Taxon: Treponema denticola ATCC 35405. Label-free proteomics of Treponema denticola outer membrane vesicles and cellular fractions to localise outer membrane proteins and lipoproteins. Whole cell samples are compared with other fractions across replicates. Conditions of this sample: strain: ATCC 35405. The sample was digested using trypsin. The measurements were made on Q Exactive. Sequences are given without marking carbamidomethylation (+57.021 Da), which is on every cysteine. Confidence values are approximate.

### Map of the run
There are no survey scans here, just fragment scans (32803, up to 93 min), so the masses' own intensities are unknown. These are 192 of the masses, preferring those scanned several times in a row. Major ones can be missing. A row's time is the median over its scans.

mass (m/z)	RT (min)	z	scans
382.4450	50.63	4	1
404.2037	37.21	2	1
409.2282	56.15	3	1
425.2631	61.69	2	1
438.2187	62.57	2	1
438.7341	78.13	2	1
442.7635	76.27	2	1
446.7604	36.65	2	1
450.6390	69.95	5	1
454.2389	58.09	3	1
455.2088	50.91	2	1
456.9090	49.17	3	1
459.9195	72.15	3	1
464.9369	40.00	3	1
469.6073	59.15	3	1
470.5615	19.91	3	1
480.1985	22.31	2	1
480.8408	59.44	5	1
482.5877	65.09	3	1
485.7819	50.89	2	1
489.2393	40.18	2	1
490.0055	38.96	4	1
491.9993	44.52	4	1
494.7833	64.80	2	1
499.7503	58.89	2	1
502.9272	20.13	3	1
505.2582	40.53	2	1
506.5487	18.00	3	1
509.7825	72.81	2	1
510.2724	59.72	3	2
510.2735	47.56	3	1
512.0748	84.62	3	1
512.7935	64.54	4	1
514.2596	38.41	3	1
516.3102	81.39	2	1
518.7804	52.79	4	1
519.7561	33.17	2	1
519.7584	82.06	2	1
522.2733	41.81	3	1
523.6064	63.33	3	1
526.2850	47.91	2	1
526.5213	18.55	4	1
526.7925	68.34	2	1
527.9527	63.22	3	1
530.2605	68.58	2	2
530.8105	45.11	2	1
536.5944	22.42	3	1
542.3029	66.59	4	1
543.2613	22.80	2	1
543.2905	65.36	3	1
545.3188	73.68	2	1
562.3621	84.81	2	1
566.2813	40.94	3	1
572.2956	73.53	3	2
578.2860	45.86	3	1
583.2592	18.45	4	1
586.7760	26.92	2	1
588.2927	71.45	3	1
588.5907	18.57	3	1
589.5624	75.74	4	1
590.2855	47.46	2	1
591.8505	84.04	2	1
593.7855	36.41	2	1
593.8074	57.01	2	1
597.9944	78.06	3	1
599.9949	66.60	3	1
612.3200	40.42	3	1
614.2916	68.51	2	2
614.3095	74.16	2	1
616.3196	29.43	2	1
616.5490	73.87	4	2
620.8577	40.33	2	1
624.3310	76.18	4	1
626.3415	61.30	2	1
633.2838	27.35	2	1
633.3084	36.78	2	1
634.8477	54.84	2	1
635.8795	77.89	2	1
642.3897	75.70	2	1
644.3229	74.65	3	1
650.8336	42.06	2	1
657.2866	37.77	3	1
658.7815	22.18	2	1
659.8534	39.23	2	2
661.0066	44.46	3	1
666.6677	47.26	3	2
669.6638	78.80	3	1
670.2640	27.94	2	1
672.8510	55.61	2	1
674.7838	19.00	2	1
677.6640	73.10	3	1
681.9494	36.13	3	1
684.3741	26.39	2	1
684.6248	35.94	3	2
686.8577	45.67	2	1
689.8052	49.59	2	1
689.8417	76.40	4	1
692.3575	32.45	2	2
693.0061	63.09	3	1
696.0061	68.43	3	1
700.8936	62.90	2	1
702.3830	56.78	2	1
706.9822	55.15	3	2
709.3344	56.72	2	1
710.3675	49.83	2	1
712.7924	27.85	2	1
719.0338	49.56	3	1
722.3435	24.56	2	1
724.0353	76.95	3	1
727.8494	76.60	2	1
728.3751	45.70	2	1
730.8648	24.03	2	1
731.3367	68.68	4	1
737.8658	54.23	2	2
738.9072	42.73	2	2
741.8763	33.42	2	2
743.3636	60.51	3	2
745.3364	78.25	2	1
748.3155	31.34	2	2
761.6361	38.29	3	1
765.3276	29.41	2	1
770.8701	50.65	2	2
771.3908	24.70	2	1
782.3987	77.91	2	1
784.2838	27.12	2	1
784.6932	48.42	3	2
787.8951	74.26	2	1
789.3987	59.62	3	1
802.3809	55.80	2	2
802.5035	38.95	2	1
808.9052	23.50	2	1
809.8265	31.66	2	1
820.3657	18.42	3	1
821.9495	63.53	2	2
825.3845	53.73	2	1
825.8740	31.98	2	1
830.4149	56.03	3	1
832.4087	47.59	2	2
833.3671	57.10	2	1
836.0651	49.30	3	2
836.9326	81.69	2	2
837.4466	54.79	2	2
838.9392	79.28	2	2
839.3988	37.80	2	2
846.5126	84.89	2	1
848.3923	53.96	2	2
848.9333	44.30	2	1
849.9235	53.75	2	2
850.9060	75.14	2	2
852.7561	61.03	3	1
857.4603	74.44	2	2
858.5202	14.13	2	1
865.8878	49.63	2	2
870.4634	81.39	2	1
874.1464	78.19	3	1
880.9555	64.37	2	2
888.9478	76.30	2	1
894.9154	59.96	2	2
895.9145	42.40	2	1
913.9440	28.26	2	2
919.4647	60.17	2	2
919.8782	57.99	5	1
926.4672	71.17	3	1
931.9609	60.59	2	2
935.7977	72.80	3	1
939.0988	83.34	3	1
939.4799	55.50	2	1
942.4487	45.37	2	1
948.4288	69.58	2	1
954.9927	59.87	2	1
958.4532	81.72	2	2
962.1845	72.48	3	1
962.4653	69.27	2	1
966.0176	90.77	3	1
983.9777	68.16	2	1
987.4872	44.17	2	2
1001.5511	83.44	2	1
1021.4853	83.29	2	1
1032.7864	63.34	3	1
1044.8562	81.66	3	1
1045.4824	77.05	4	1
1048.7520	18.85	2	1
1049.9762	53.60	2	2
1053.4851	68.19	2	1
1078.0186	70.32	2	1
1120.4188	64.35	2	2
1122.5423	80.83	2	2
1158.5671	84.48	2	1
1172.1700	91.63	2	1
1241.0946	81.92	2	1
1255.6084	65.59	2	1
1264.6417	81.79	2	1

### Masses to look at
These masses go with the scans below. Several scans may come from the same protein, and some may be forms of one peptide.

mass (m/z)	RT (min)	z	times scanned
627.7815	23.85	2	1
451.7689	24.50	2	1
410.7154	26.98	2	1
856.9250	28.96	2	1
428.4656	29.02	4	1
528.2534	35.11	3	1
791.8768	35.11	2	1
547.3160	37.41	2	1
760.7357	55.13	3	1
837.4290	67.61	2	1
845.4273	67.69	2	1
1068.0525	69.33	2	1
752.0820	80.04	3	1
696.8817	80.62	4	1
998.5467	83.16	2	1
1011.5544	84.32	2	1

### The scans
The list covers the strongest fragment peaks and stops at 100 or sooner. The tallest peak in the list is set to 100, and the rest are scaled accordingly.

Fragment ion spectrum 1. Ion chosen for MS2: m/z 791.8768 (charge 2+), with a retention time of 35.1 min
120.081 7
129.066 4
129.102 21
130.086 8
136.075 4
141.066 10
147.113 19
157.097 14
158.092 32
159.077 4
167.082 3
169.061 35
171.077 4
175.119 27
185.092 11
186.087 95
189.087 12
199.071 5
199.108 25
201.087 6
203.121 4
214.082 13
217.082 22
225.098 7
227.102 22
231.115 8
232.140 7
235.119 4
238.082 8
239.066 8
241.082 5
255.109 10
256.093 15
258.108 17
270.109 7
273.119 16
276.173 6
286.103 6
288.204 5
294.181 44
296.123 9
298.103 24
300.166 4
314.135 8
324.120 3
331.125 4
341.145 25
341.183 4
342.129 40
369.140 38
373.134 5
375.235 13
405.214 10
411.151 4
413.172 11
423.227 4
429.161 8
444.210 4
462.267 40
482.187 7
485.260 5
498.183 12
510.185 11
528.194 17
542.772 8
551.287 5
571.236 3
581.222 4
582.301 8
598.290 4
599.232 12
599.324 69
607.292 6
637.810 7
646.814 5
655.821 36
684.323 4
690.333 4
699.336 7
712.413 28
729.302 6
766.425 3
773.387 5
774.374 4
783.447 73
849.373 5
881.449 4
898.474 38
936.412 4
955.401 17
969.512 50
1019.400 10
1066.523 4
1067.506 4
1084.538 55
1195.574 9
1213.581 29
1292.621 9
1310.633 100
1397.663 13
Rank 1: NASPEDADAIHSSIR [0.99]
Peaks accounted for: 141.07 internal AS-H2O, 157.10 internal SP-CO, 158.09 a2, 159.08 internal AS, 167.08 internal SP-H2O, 169.06 b2-NH3, 175.12 y1, 185.09 internal SP, 186.09 b2, 199.11 internal PE-CO, 225.10 internal HS, 227.10 internal PE, 255.11 b3-H2O, 256.09 b3-NH3, 258.11 internal ADA, 273.12 b3, 288.20 y2, 296.12 internal SPE-H2O, 314.14 internal SPE, 324.12 internal PED-H2O, 342.13 internal PED, 373.13 internal DADA, 375.24 y3, 429.16 internal SPED, 462.27 y4, 482.19 b5-NH3, 485.26 y9++, 528.19 internal PEDAD, 542.77 y10++, 582.30 y5-NH3, 598.29 y11-H2O++, 599.23 internal PEDADA, 599.32 y5, 607.29 y11++, 646.81 y12-H2O++, 655.82 y12++, 690.33 y13-H2O++, 699.34 y13++, 712.41 y6, 766.43 y7-NH3, 783.45 y7, 881.45 y8-NH3, 898.47 y8, 969.51 y9, 1066.52 y10-H2O, 1067.51 y10-NH3, 1084.54 y10, 1195.57 y11-H2O, 1213.58 y11, 1292.62 y12-H2O, 1310.63 y12, 1397.66 y13

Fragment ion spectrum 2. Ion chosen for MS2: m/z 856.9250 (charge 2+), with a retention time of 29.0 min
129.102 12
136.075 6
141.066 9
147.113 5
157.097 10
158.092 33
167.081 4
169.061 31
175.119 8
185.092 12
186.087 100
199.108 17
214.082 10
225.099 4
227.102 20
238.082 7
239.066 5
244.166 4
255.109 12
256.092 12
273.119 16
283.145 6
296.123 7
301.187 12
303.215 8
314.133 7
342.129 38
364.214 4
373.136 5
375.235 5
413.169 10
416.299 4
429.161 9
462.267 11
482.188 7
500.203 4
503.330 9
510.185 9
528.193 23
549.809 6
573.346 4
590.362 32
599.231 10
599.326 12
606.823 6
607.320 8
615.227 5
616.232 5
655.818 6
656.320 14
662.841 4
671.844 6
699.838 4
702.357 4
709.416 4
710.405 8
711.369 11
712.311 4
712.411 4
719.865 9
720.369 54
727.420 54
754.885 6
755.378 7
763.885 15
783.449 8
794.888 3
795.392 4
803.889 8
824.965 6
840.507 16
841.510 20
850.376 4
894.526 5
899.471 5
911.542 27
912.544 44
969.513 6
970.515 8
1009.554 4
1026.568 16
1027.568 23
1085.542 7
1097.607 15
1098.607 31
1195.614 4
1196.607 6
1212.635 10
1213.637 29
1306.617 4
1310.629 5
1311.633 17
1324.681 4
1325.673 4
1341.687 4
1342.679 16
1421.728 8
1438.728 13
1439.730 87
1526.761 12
Rank 1: NASPEDADAIHSSIRK picked at isotope +2 [0.99]
Peaks accounted for: 129.10 y1-H2O, 147.11 y1, 158.09 a2, 169.06 b2-NH3, 186.09 b2, 255.11 b3-H2O, 256.09 b3-NH3, 273.12 b3, 296.12 internal SPE-H2O, 303.22 y2, 314.13 internal SPE, 342.13 internal PED, 373.14 internal DADA, 413.17 internal PEDA, 416.30 y3, 429.16 internal SPED, 482.19 b5-NH3, 503.33 y4, 528.19 internal PEDAD, 590.36 y5, 599.23 internal PEDADA, 606.82 y11++, 607.32 y11++ M+1, 709.42 y6-H2O, 719.87 y13++, 720.37 y13++ M+1, 727.42 y6, 840.51 y7, 841.51 y7 M+1, 911.54 y8, 912.54 y8 M+1, 1026.57 y9, 1027.57 y9 M+1, 1097.61 y10, 1098.61 y10 M+1, 1195.61 y11-NH3, 1196.61 y11-NH3 M+1, 1212.64 y11, 1213.64 y11 M+1, 1341.69 y12, 1342.68 y12 M+1, 1438.73 y13, 1439.73 y13 M+1

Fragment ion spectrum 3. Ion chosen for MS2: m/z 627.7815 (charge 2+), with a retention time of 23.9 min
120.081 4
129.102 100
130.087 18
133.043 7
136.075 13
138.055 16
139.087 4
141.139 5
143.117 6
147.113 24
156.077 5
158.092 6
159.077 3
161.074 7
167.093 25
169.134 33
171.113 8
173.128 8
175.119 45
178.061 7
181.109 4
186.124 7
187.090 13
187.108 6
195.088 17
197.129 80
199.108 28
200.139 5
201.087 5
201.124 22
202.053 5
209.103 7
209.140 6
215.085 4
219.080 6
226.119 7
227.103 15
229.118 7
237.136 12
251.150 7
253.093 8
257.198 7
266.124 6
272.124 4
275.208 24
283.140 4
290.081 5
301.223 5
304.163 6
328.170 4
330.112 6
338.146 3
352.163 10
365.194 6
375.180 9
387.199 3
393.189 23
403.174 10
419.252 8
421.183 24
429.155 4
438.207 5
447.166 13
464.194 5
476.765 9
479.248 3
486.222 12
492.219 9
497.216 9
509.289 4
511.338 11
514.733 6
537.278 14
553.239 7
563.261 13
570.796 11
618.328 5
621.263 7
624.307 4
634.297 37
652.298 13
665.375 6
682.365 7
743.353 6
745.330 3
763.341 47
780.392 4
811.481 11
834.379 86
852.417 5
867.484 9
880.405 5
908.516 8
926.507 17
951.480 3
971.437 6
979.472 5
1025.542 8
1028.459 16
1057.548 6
Rank 1: [+26.0157]-EAGHAEAVCER [0.85]
Peaks accounted for: 133.04 immonium C(cam), 158.09 y1-NH3, 175.12 y1, 199.11 a2, 227.10 b2, 266.12 internal AGH, 272.12 internal AEA, 304.16 y2, 338.15 internal HAE, 393.19 a4, 403.17 b4-H2O, 421.18 b4, 447.17 y3-NH3, 464.19 y3, 486.22 y8++, 492.22 b5, 514.73 y9++, 563.26 y4, 621.26 b6, 634.30 y5, 745.33 y6-H2O, 763.34 y6, 834.38 y7, 971.44 y8, 1028.46 y9

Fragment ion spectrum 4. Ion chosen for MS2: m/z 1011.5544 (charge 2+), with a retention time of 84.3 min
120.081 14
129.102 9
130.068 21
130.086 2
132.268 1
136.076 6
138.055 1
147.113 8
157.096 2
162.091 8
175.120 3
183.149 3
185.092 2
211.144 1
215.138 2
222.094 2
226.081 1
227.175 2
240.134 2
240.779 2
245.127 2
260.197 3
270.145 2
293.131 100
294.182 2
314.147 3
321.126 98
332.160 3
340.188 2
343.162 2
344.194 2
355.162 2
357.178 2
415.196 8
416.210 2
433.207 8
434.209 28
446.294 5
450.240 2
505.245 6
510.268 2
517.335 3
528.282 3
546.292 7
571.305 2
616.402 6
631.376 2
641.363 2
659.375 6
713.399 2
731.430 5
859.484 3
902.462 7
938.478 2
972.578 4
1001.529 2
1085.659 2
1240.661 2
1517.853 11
Rank 1: [+26.0157]-YMIAPSFTLLQDVASVLK [0.90]
Peaks accounted for: 120.08 immonium F, 129.10 y1-H2O, 130.09 y1-NH3, 136.08 immonium Y, 147.11 y1, 157.10 internal PS-CO, 162.09 a1, 185.09 internal PS, 215.14 internal TL, 227.18 internal LL, 260.20 y2, 293.13 a2, 314.15 internal PSF-H2O, 321.13 b2, 332.16 internal PSF, 343.16 internal QDV, 357.18 internal LQD, 433.21 internal PSFT, 434.21 b3, 446.29 y4, 505.25 b4, 517.34 y5, 546.29 internal PSFTL, 616.40 y6, 659.38 internal PSFTLL, 731.43 y7, 859.48 y8, 972.58 y9, 1085.66 y10, 1517.85 y14

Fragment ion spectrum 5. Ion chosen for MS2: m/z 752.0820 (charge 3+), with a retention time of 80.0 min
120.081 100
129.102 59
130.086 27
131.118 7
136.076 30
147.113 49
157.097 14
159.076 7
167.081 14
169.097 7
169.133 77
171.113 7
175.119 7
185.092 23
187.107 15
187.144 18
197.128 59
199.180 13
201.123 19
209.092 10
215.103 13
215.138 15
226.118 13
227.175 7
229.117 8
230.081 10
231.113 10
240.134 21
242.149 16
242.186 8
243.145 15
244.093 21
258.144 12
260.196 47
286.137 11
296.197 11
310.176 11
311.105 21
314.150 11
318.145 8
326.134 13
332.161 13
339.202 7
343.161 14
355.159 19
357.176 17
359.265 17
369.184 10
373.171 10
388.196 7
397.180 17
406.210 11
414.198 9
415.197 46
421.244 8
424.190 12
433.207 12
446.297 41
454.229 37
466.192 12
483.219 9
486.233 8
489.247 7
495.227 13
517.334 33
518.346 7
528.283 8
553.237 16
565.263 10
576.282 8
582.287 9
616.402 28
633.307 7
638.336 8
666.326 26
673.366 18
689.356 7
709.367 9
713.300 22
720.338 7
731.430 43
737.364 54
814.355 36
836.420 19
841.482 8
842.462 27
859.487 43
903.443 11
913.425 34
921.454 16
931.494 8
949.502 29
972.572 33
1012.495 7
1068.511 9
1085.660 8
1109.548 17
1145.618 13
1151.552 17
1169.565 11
Relative to scan 4, the neutral mass is about 232.13 Da heavier. Shared peaks include that scan's y2, y4, y5, y6, y7, y8, y9 and y10. Moved by the same mass: that scan's b3 to 666.33 (b5 here), b4 to 737.36 (b6 here).
Rank 1: NKYM[+15.9949]IAPSFTLLQDVASVLK [0.90]
Peaks accounted for: 120.08 immonium F, 129.10 y1-H2O, 130.09 y1-NH3, 136.08 immonium Y, 147.11 y1, 157.10 internal PS-CO, 159.08 internal AS, 167.08 internal PS-H2O, 169.10 internal AP, 171.11 internal VA, 185.09 internal PS, 187.11 internal SV, 199.18 internal LL-CO, 215.10 internal DV, 215.14 y4-NH3++, 226.12 b2-NH3, 227.18 internal LL, 240.13 internal VAS-H2O, 242.15 internal LQ, 242.19 y2-H2O, 243.15 b2, 244.09 internal QD, 258.14 internal VAS, 260.20 y2, 286.14 internal DVA, 311.11 internal YM[+15.9949], 332.16 internal M[+15.9949]IA, 343.16 internal QDV, 357.18 internal LQD, 359.27 y3, 369.18 b6++, 373.17 internal DVAS, 388.20 b3-H2O, 406.21 b3, 414.20 internal QDVA, 421.24 y8-H2O++, 424.19 internal YM[+15.9949]I, 433.21 internal PSFT, 446.30 y4, 489.25 b4-CH4SO, 495.23 internal YM[+15.9949]IA, 517.33 y5, 553.24 b4, 576.28 b10-H2O++, 616.40 y6, 638.34 a5, 666.33 b5, 673.37 b6-CH4SO, 709.37 a6, 720.34 b6-NH3, 731.43 y7, 737.36 b6, 841.48 y8-H2O, 842.46 y8-NH3, 859.49 y8, 903.44 b8-H2O, 921.45 b8, 972.57 y9, 1068.51 b9, 1085.66 y10, 1151.55 b10-H2O, 1169.57 b10

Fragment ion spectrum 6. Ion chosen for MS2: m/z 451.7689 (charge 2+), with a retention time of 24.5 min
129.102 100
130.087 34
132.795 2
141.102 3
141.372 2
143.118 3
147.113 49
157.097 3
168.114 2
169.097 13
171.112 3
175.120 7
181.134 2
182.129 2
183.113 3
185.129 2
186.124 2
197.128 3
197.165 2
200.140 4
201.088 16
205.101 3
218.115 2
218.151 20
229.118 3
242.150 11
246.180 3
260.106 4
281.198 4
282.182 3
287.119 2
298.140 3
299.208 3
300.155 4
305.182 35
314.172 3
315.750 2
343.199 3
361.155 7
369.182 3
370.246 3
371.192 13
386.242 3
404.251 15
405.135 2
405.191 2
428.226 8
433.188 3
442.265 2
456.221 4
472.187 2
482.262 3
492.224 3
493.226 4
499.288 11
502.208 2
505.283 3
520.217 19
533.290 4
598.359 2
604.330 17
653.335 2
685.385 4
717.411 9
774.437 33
Rank 1: KGLAEVSAK [0.99]
Peaks accounted for: 129.10 y1-H2O, 130.09 y1-NH3, 143.12 internal GL-CO, 147.11 y1, 168.11 b2-H2O, 169.10 b2-NH3, 171.11 internal GL, 185.13 internal LA, 186.12 b2, 200.14 y2-H2O, 201.09 internal AE, 218.15 y2, 229.12 internal EV, 242.15 internal GLA, 281.20 b3-H2O, 282.18 b3-NH3, 299.21 b3, 300.16 internal AEV, 305.18 y3, 314.17 internal LAE, 343.20 b7++, 370.25 b4, 371.19 internal GLAE, 386.24 y4-H2O, 404.25 y4, 482.26 b5-NH3, 499.29 b5, 533.29 y5, 598.36 b6, 604.33 y6, 685.39 b7, 717.41 y7, 774.44 y8

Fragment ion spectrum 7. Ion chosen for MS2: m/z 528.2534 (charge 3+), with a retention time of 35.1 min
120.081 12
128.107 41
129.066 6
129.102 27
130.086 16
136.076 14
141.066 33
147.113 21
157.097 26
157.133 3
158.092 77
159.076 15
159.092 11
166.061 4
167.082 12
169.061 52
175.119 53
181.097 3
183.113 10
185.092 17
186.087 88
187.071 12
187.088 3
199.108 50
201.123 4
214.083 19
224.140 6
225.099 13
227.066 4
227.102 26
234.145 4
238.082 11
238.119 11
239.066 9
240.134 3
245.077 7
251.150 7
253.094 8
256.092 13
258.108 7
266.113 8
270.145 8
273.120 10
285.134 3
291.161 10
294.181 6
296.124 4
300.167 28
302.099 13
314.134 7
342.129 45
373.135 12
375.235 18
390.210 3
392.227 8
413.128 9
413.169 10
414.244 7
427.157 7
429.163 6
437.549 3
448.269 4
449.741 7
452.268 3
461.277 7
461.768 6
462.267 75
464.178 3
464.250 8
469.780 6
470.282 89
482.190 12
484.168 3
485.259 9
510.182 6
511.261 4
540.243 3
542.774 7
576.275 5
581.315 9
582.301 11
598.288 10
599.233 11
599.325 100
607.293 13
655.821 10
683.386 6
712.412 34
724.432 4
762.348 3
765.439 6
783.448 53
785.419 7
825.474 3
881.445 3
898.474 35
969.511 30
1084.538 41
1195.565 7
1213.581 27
The same neutral mass as scan 1, at another charge and at about the same time. Shared peaks include scan 1's y8, y9, y9++, y10, y10++, y11, y11++ and y12++.
Rank 1: NASPEDADAIHSSIR [0.99]
Peaks accounted for: 141.07 internal AS-H2O, 157.10 internal SP-CO, 158.09 a2, 159.08 internal AS, 167.08 internal SP-H2O, 169.06 b2-NH3, 175.12 y1, 183.11 internal SI-H2O, 185.09 internal SP, 186.09 b2, 187.07 internal DA, 187.09 b2 M+1, 199.11 internal PE-CO, 201.12 internal SI, 225.10 internal HS, 227.07 internal ED-H2O, 227.10 internal PE, 245.08 internal ED, 251.15 internal IH, 256.09 b3-NH3, 258.11 internal ADA, 273.12 b3, 291.16 y5-H2O++, 296.12 internal SPE-H2O, 300.17 y5++, 302.10 internal DAD, 314.13 internal SPE, 342.13 internal PED, 373.14 internal DADA, 375.24 y3, 392.23 y7++, 413.17 internal PEDA, 429.16 internal SPED, 437.55 y12+++, 449.74 y8++, 462.27 y4, 482.19 b5-NH3, 485.26 y9++, 542.77 y10++, 581.32 y5-H2O, 582.30 y5-NH3, 598.29 y11-H2O++, 599.23 internal PEDADA, 599.33 y5, 607.29 y11++, 655.82 y12++, 712.41 y6, 765.44 y7-H2O, 783.45 y7, 881.45 y8-NH3, 898.47 y8, 969.51 y9, 1084.54 y10, 1195.57 y11-H2O, 1213.58 y11

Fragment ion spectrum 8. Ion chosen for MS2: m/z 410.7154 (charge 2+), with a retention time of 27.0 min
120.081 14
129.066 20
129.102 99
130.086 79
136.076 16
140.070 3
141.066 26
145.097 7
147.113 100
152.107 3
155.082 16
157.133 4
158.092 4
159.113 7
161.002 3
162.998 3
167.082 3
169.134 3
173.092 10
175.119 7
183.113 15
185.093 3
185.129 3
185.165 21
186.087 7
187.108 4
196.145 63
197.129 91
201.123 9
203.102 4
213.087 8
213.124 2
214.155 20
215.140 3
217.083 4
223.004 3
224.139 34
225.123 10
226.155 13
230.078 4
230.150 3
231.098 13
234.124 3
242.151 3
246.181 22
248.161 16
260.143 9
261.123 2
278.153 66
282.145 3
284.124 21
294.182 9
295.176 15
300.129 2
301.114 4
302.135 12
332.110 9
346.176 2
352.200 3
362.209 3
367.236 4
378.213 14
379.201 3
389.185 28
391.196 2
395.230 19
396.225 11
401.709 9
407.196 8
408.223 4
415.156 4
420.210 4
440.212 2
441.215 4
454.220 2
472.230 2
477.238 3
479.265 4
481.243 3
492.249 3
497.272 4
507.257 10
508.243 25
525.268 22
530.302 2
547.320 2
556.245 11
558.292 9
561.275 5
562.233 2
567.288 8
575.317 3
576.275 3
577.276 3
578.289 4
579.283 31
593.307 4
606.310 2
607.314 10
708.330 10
Rank 1: QLATEMK [0.99]
Peaks accounted for: 129.10 y1-H2O, 130.09 y1-NH3, 147.11 y1, 214.16 a2, 224.14 b2-H2O, 225.12 b2-NH3, 242.15 b2, 260.14 y2-H2O, 261.12 y2-NH3, 278.15 y2, 284.12 internal ATE-H2O, 295.18 b3-H2O, 302.14 internal ATE, 389.19 y3-H2O, 396.23 b4-H2O, 401.71 precursor-H2O++, 407.20 y3, 508.24 y4, 525.27 b5-H2O, 561.28 y5-H2O, 579.28 y5

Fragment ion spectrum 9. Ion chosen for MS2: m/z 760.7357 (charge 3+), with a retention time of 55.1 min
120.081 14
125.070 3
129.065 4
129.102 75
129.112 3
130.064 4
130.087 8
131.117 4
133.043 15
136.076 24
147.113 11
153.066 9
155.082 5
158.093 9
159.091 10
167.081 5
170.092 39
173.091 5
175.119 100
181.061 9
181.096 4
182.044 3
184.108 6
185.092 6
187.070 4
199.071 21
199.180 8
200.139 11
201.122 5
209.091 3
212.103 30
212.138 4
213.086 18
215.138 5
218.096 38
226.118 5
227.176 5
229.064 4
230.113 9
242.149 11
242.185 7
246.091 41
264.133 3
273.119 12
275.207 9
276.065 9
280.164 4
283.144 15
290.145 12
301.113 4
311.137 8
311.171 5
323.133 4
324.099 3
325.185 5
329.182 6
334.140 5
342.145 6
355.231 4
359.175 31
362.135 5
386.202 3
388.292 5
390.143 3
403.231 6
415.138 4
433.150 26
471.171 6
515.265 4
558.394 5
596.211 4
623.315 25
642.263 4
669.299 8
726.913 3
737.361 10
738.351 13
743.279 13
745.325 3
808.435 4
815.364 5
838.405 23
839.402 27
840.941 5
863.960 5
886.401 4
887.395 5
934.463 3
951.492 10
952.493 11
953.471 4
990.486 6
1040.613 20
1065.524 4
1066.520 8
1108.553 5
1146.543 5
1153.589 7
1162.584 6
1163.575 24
Rank 1: NMIIQYGGSM[+15.9949]KPENAAGLLKK picked at isotope +1 [0.90]
Peaks accounted for: 129.10 y1-H2O, 130.09 y1-NH3, 136.08 immonium Y, 147.11 y1, 218.10 a2, 229.06 b2-NH3, 246.09 b2, 275.21 y2, 342.15 b3-NH3, 359.18 b3, 388.29 y3, 558.39 y5, 952.49 y18-NH3++, 1040.61 y10

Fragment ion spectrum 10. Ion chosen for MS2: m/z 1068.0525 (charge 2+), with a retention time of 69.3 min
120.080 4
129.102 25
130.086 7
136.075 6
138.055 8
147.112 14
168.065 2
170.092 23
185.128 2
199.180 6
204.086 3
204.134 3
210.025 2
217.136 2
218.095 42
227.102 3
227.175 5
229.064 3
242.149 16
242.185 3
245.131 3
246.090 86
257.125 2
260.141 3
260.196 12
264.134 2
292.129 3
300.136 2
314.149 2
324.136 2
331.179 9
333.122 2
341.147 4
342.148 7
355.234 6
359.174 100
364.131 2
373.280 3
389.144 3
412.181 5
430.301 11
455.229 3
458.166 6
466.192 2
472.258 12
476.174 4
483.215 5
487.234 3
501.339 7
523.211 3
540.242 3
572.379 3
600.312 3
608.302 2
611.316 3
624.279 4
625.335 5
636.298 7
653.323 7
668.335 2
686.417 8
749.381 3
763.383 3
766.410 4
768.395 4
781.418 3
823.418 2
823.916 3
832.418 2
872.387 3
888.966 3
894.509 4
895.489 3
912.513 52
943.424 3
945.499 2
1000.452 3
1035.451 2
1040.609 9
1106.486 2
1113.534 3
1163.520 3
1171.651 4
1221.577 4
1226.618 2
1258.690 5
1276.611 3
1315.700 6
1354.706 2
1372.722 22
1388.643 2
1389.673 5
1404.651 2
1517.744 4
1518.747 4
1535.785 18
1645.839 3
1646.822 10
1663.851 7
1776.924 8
Rank 1: NMIIQYGGSMKPENAAGLLK [0.99]
Peaks accounted for: 129.10 y1-H2O, 130.09 y1-NH3, 136.08 immonium Y, 147.11 y1, 199.18 internal II-CO, 217.14 internal MI-CO, 218.10 a2, 227.10 internal PE, 227.18 internal II, 229.06 b2-NH3, 242.15 internal IQ, 242.19 y2-H2O, 245.13 internal MI, 246.09 b2, 257.13 internal NAA, 260.14 internal MK, 260.20 y2, 264.13 internal QY-CO, 292.13 internal QY, 331.18 a3, 333.12 internal GGSM, 341.15 internal PEN, 342.15 b3-NH3, 355.23 internal IIQ, 359.17 b3, 373.28 y3, 412.18 internal PENA, 430.30 y4, 455.23 b4-NH3, 472.26 b4, 483.22 internal PENAA, 501.34 y5, 540.24 internal PENAAG, 572.38 y6, 600.31 b5, 686.42 y7, 763.38 b6, 768.40 y15++, 823.42 y16-H2O++, 823.92 y16-NH3++, 832.42 y16++, 888.97 y17++, 894.51 y9-H2O, 895.49 y9-NH3, 912.51 y9, 1040.61 y10, 1171.65 y11, 1258.69 y12, 1315.70 y13, 1354.71 y14-H2O, 1372.72 y14, 1518.75 y15-NH3, 1535.79 y15, 1645.84 y16-H2O, 1646.82 y16-NH3, 1663.85 y16, 1776.92 y17

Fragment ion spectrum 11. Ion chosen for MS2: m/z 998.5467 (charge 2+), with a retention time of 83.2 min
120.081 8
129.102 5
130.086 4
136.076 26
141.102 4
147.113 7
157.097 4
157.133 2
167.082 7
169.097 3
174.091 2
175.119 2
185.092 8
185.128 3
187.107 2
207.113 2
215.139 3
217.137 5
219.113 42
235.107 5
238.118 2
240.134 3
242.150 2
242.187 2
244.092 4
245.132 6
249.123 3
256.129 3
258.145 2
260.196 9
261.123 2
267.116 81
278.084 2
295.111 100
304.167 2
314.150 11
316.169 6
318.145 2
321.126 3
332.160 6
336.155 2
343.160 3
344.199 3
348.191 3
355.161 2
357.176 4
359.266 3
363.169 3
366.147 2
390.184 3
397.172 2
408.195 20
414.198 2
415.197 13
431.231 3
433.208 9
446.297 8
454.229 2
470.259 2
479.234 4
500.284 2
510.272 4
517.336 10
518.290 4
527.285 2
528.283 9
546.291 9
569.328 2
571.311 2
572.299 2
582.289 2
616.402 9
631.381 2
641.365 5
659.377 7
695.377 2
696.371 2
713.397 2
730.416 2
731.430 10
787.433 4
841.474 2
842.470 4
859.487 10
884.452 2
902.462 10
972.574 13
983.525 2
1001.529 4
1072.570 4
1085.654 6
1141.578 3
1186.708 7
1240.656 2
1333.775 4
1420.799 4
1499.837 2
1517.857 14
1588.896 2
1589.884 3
Against scan 4, this peptide measures about 26.02 Da lighter. The peaks in common include that scan's y4, y5, y6, y7, y8, y9, y10 and y14. Shifted by that mass: scan 4's b2 to 295.11, b3 to 408.20, b4 to 479.23.
Rank 1: YMIAPSFTLLQDVASVLK [0.99]
Peaks accounted for: 120.08 immonium F, 129.10 y1-H2O, 130.09 y1-NH3, 136.08 immonium Y, 141.10 internal AP-CO, 147.11 y1, 157.10 internal PS-CO, 157.13 internal IA-CO, 167.08 internal PS-H2O, 169.10 internal AP, 185.09 internal PS, 185.13 internal IA, 187.11 internal SV, 207.11 internal SF-CO, 215.14 internal TL, 217.14 internal MI-CO, 235.11 internal SF, 238.12 internal APS-H2O, 240.13 internal VAS-H2O, 242.15 internal LQ, 242.19 y2-H2O, 244.09 internal QD, 245.13 internal MI, 249.12 internal FT, 256.13 internal APS, 258.15 internal VAS, 260.20 y2, 267.12 a2, 295.11 b2, 314.15 internal PSF-H2O, 316.17 internal MIA, 318.15 internal SFT-H2O, 332.16 internal PSF, 336.16 internal SFT, 343.16 internal QDV, 357.18 internal LQD, 359.27 y3, 390.18 b3-H2O, 408.20 b3, 414.20 internal QDVA, 433.21 internal PSFT, 446.30 y4, 470.26 internal LLQD, 479.23 b4, 517.34 y5, 546.29 internal PSFTL, 616.40 y6, 659.38 internal PSFTLL, 731.43 y7, 841.47 y8-H2O, 842.47 y8-NH3, 859.49 y8, 972.57 y9, 1085.65 y10, 1186.71 y11, 1333.78 y12, 1420.80 y13, 1499.84 y14-H2O, 1517.86 y14, 1588.90 y15

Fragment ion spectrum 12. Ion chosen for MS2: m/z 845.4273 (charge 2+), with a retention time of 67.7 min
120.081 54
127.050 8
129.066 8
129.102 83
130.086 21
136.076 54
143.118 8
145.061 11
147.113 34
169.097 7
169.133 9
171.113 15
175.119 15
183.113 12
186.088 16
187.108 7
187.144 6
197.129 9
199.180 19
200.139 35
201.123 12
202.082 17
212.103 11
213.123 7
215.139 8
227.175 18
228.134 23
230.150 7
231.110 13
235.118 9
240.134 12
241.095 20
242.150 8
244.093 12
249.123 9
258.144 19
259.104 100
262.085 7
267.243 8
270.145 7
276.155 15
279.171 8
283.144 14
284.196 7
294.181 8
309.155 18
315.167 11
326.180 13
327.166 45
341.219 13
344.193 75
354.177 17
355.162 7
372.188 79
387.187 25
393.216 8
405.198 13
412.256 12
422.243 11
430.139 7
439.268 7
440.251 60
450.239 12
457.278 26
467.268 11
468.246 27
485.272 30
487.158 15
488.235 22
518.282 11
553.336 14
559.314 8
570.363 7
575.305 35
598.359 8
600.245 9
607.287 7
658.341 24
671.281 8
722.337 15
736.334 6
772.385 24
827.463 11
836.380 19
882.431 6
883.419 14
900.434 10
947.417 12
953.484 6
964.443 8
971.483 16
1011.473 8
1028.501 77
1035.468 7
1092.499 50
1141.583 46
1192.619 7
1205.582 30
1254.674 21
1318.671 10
Rank 1: GSNILLGAQNM[+15.9949]GLEEK [0.99]
Peaks accounted for: 127.05 b2-H2O, 129.10 y1-H2O, 130.09 y1-NH3, 145.06 b2, 147.11 y1, 231.11 a3, 241.10 b3-H2O, 242.15 internal LGA, 258.14 y2-H2O, 259.10 b3, 276.16 y2, 284.20 internal LLG, 315.17 internal SNI, 341.22 internal NIL, 344.19 a4, 354.18 b4-H2O, 355.16 b4-NH3, 372.19 b4, 387.19 y3-H2O, 405.20 y3, 457.28 a5, 468.25 b5-NH3, 485.27 b5, 518.28 y4, 570.36 a6, 575.31 y5, 598.36 b6, 658.34 y6-CH4SO, 722.34 y6, 772.39 y7-CH4SO, 836.38 y7, 947.42 y8-NH3, 964.44 y8, 971.48 y9-CH4SO, 1028.50 y10-CH4SO, 1035.47 y9, 1092.50 y10, 1141.58 y11-CH4SO, 1205.58 y11, 1254.67 y12-CH4SO, 1318.67 y12

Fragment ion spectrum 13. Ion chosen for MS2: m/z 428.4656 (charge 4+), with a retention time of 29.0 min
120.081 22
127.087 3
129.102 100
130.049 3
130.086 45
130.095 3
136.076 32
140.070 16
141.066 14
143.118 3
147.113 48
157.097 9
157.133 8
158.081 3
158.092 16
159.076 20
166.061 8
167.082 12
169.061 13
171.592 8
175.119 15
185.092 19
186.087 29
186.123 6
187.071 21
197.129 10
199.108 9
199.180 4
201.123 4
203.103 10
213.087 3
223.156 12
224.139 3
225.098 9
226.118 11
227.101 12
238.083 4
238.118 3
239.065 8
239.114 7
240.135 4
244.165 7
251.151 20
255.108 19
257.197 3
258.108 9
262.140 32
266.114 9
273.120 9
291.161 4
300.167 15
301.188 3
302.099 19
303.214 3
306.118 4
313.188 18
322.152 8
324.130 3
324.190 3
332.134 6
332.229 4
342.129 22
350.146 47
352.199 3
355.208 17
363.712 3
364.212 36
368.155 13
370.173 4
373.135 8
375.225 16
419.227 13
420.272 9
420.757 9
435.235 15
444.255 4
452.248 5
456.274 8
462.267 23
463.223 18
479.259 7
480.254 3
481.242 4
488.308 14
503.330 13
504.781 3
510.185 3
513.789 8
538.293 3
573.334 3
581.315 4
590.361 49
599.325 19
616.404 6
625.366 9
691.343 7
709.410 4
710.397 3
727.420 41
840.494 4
Relative to scan 1, this peptide measures about 128.09 Da heavier. Shared peaks include scan 1's b2 and b3. Shifted by that mass: scan 1's y1 to 303.21 (y2 here), y3 to 503.33 (y4 here), y4 to 590.36 (y5 here), y5 to 727.42 (y6 here).
Rank 1: NASPEDADAIHSSIRK [0.99]
Peaks accounted for: 129.10 y1-H2O, 130.09 y1-NH3, 147.11 y1, 158.09 a2, 169.06 b2-NH3, 186.09 b2, 255.11 b3-H2O, 258.11 internal ADA, 273.12 b3, 302.10 internal DAD, 303.21 y2, 342.13 internal PED, 355.21 y6-H2O++, 364.21 y6++, 370.17 b4, 373.14 internal DADA, 420.76 y7++, 444.26 internal SSIR, 456.27 y8++, 503.33 y4, 504.78 y9-H2O++, 513.79 y9++, 573.33 y5-NH3, 590.36 y5, 709.41 y6-H2O, 710.40 y6-NH3, 727.42 y6

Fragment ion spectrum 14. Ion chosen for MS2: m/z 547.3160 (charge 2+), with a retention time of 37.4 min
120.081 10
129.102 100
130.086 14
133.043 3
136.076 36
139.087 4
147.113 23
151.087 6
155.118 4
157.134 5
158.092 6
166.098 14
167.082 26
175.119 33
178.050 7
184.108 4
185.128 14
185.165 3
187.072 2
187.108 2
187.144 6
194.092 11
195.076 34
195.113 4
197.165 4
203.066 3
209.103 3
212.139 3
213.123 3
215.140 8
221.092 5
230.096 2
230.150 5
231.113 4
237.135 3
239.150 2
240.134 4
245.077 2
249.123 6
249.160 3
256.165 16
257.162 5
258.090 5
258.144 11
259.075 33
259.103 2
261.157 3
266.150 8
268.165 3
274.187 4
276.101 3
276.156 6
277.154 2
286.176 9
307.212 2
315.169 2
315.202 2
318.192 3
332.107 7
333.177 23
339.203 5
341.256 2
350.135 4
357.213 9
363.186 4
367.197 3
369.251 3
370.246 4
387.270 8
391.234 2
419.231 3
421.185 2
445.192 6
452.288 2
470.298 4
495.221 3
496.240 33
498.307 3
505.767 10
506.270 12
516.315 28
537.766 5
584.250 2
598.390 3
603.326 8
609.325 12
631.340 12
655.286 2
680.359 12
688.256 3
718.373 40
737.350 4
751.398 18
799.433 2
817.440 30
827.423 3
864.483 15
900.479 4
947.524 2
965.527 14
Rank 1: KTLAALYGEK [0.99]
Peaks accounted for: 129.10 y1-H2O, 130.09 y1-NH3, 136.08 immonium Y, 147.11 y1, 212.14 b2-H2O, 213.12 b2-NH3, 230.15 b2, 256.17 internal LAA, 258.14 y2-H2O, 268.17 internal TLA-H2O, 276.16 y2, 286.18 internal TLA, 315.17 y3-H2O, 333.18 y3, 350.14 internal YGE, 357.21 internal TLAA, 367.20 y7-H2O++, 369.25 internal LAAL, 419.23 internal AALY, 496.24 y4, 598.39 b6, 609.33 y5, 680.36 y6, 751.40 y7, 864.48 y8, 947.52 b9, 965.53 y9

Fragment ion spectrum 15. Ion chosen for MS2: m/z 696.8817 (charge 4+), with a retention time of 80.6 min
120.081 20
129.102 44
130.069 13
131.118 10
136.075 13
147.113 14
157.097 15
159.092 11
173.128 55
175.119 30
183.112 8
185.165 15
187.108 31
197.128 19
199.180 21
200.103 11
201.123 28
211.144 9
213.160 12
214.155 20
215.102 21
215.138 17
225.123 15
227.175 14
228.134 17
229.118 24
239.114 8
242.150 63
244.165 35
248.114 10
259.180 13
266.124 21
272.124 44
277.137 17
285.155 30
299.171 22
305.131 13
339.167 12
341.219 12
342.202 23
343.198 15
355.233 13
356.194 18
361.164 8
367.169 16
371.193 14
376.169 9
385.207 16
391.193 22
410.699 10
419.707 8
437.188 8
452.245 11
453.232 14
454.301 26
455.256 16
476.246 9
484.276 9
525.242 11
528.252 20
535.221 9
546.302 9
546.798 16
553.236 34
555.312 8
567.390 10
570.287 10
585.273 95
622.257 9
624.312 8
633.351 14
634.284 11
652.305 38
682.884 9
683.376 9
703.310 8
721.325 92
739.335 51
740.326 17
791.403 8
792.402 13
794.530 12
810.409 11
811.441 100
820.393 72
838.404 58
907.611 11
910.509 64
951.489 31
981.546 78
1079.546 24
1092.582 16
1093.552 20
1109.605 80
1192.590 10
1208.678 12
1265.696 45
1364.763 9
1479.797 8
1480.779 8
Rank 1: GAHTGEVSVLQLLDVGVQAVILGHSER [0.99]
Peaks accounted for: 129.10 internal VG-CO, 157.10 internal VG, 175.12 y1, 185.17 internal VL-CO, 187.11 internal VS, 199.18 internal LL-CO, 200.10 internal QA, 201.12 internal EV-CO, 213.16 internal VL, 214.16 internal LQ-CO, 215.10 internal DV, 227.18 internal LL, 228.13 internal VQ, 229.12 internal EV, 239.11 internal HT, 242.15 internal LQ, 248.11 b3-H2O, 266.12 b3, 272.12 internal DVG, 285.16 internal GVQ, 299.17 internal VQA, 341.22 internal VLQ, 342.20 internal LLD, 355.23 internal LQL, 356.19 internal GVQA, 361.16 b8-H2O++, 367.17 b4, 371.19 internal DVGV, 385.21 internal LDVG, 391.19 y3, 410.70 b9-H2O++, 419.71 b9++, 454.30 internal VLQL, 476.25 b10++, 525.24 a6, 528.25 y4, 535.22 b6-H2O, 546.30 y10-H2O++, 546.80 y10-NH3++, 553.24 b6, 555.31 y10++, 585.27 y5, 624.31 a7, 633.35 y12++, 652.31 b7, 682.88 y13++, 721.33 b8-H2O, 739.34 b8, 810.41 a9, 811.44 y7, 820.39 b9-H2O, 838.40 b9, 910.51 y8, 951.49 b10, 981.55 y9, 1079.55 b11, 1092.58 y10-NH3, 1109.61 y10, 1208.68 y11, 1265.70 y12, 1364.76 y13, 1479.80 y14

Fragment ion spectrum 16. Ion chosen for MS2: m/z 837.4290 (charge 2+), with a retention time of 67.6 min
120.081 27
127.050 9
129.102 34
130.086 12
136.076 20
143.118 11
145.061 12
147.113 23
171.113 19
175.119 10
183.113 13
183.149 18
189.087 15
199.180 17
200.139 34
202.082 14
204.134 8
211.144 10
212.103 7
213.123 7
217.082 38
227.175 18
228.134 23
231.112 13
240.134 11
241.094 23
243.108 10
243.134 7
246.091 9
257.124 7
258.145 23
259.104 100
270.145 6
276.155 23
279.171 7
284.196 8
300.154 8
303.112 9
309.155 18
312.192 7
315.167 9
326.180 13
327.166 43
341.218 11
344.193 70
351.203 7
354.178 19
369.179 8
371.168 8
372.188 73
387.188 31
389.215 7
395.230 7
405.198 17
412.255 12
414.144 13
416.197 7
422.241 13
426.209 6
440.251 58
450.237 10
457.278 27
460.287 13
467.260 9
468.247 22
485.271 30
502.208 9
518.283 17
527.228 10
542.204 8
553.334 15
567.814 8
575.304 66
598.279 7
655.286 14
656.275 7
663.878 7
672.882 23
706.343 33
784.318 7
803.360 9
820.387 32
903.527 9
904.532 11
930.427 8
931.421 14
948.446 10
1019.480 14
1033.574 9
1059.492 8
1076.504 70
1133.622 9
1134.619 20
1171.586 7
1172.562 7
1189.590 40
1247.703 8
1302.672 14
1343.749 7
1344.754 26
Relative to scan 12, this peptide measures about 16.00 Da lighter. Recurring here: that scan's b3, b4, b5, y1, y2, y3, y4 and y5. Moved by the same mass: that scan's y6 to 706.34, y7 to 820.39, y8 to 948.45, y9 to 1019.48, y10 to 1076.50.
Rank 1: GSNILLGAQNMGLEEK [0.99]
Peaks accounted for: 127.05 b2-H2O, 129.10 y1-H2O, 130.09 y1-NH3, 143.12 internal LG-CO, 145.06 b2, 147.11 y1, 171.11 internal LG, 199.18 internal IL-CO, 200.14 internal NI-CO, 202.08 internal SN, 227.18 internal IL, 228.13 internal NI, 231.11 a3, 241.09 b3-H2O, 243.11 internal QN, 243.13 internal LE, 246.09 internal NM, 257.12 internal GAQ, 258.15 y2-H2O, 259.10 b3, 276.16 y2, 284.20 internal LLG, 300.15 internal GLE, 303.11 internal NMG, 315.17 internal SNI, 341.22 internal NIL, 344.19 a4, 354.18 b4-H2O, 371.17 internal GAQN, 372.19 b4, 387.19 y3-H2O, 405.20 y3, 416.20 internal NMGL, 457.28 a5, 467.26 b5-H2O, 468.25 b5-NH3, 485.27 b5, 518.28 y4, 575.30 y5, 706.34 y6, 803.36 y7-NH3, 820.39 y7, 930.43 y8-H2O, 931.42 y8-NH3, 948.45 y8, 1019.48 y9, 1076.50 y10, 1171.59 y11-H2O, 1172.56 y11-NH3, 1189.59 y11, 1302.67 y12

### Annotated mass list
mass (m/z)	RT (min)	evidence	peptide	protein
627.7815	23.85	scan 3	[+26.0157]-EAGHAEAVCER	tpiA
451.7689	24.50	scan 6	KGLAEVSAK	tpiA
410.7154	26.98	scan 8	QLATEMK	tpiA
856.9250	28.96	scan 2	NASPEDADAIHSSIRK picked at isotope +2	tpiA
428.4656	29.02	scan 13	NASPEDADAIHSSIRK	tpiA
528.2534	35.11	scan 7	NASPEDADAIHSSIR	tpiA
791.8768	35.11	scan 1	NASPEDADAIHSSIR	tpiA
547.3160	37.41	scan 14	KTLAALYGEK	tpiA
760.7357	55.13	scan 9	NMIIQYGGSM[+15.9949]KPENAAGLLKK picked at isotope +1	tpiA
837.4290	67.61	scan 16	GSNILLGAQNMGLEEK	tpiA
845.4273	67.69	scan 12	GSNILLGAQNM[+15.9949]GLEEK	tpiA
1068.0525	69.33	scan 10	NMIIQYGGSMKPENAAGLLK	tpiA
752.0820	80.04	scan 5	NKYM[+15.9949]IAPSFTLLQDVASVLK	tpiA
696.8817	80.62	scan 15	GAHTGEVSVLQLLDVGVQAVILGHSER	tpiA
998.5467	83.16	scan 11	YMIAPSFTLLQDVASVLK	tpiA
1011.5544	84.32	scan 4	[+26.0157]-YMIAPSFTLLQDVASVLK	tpiA

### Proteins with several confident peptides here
- Scans 1, 2, 3, 4, 5, 6, 7, 8, 9, 10, 11, 12, 13, 14, 15 and 16: 12 peptides of Triosephosphate isomerase (tpiA, Q73NB9). These scans cover residues 21-27, 35-97, 134-144, 148-156, 176-200 and 204-224 of its 250 residues.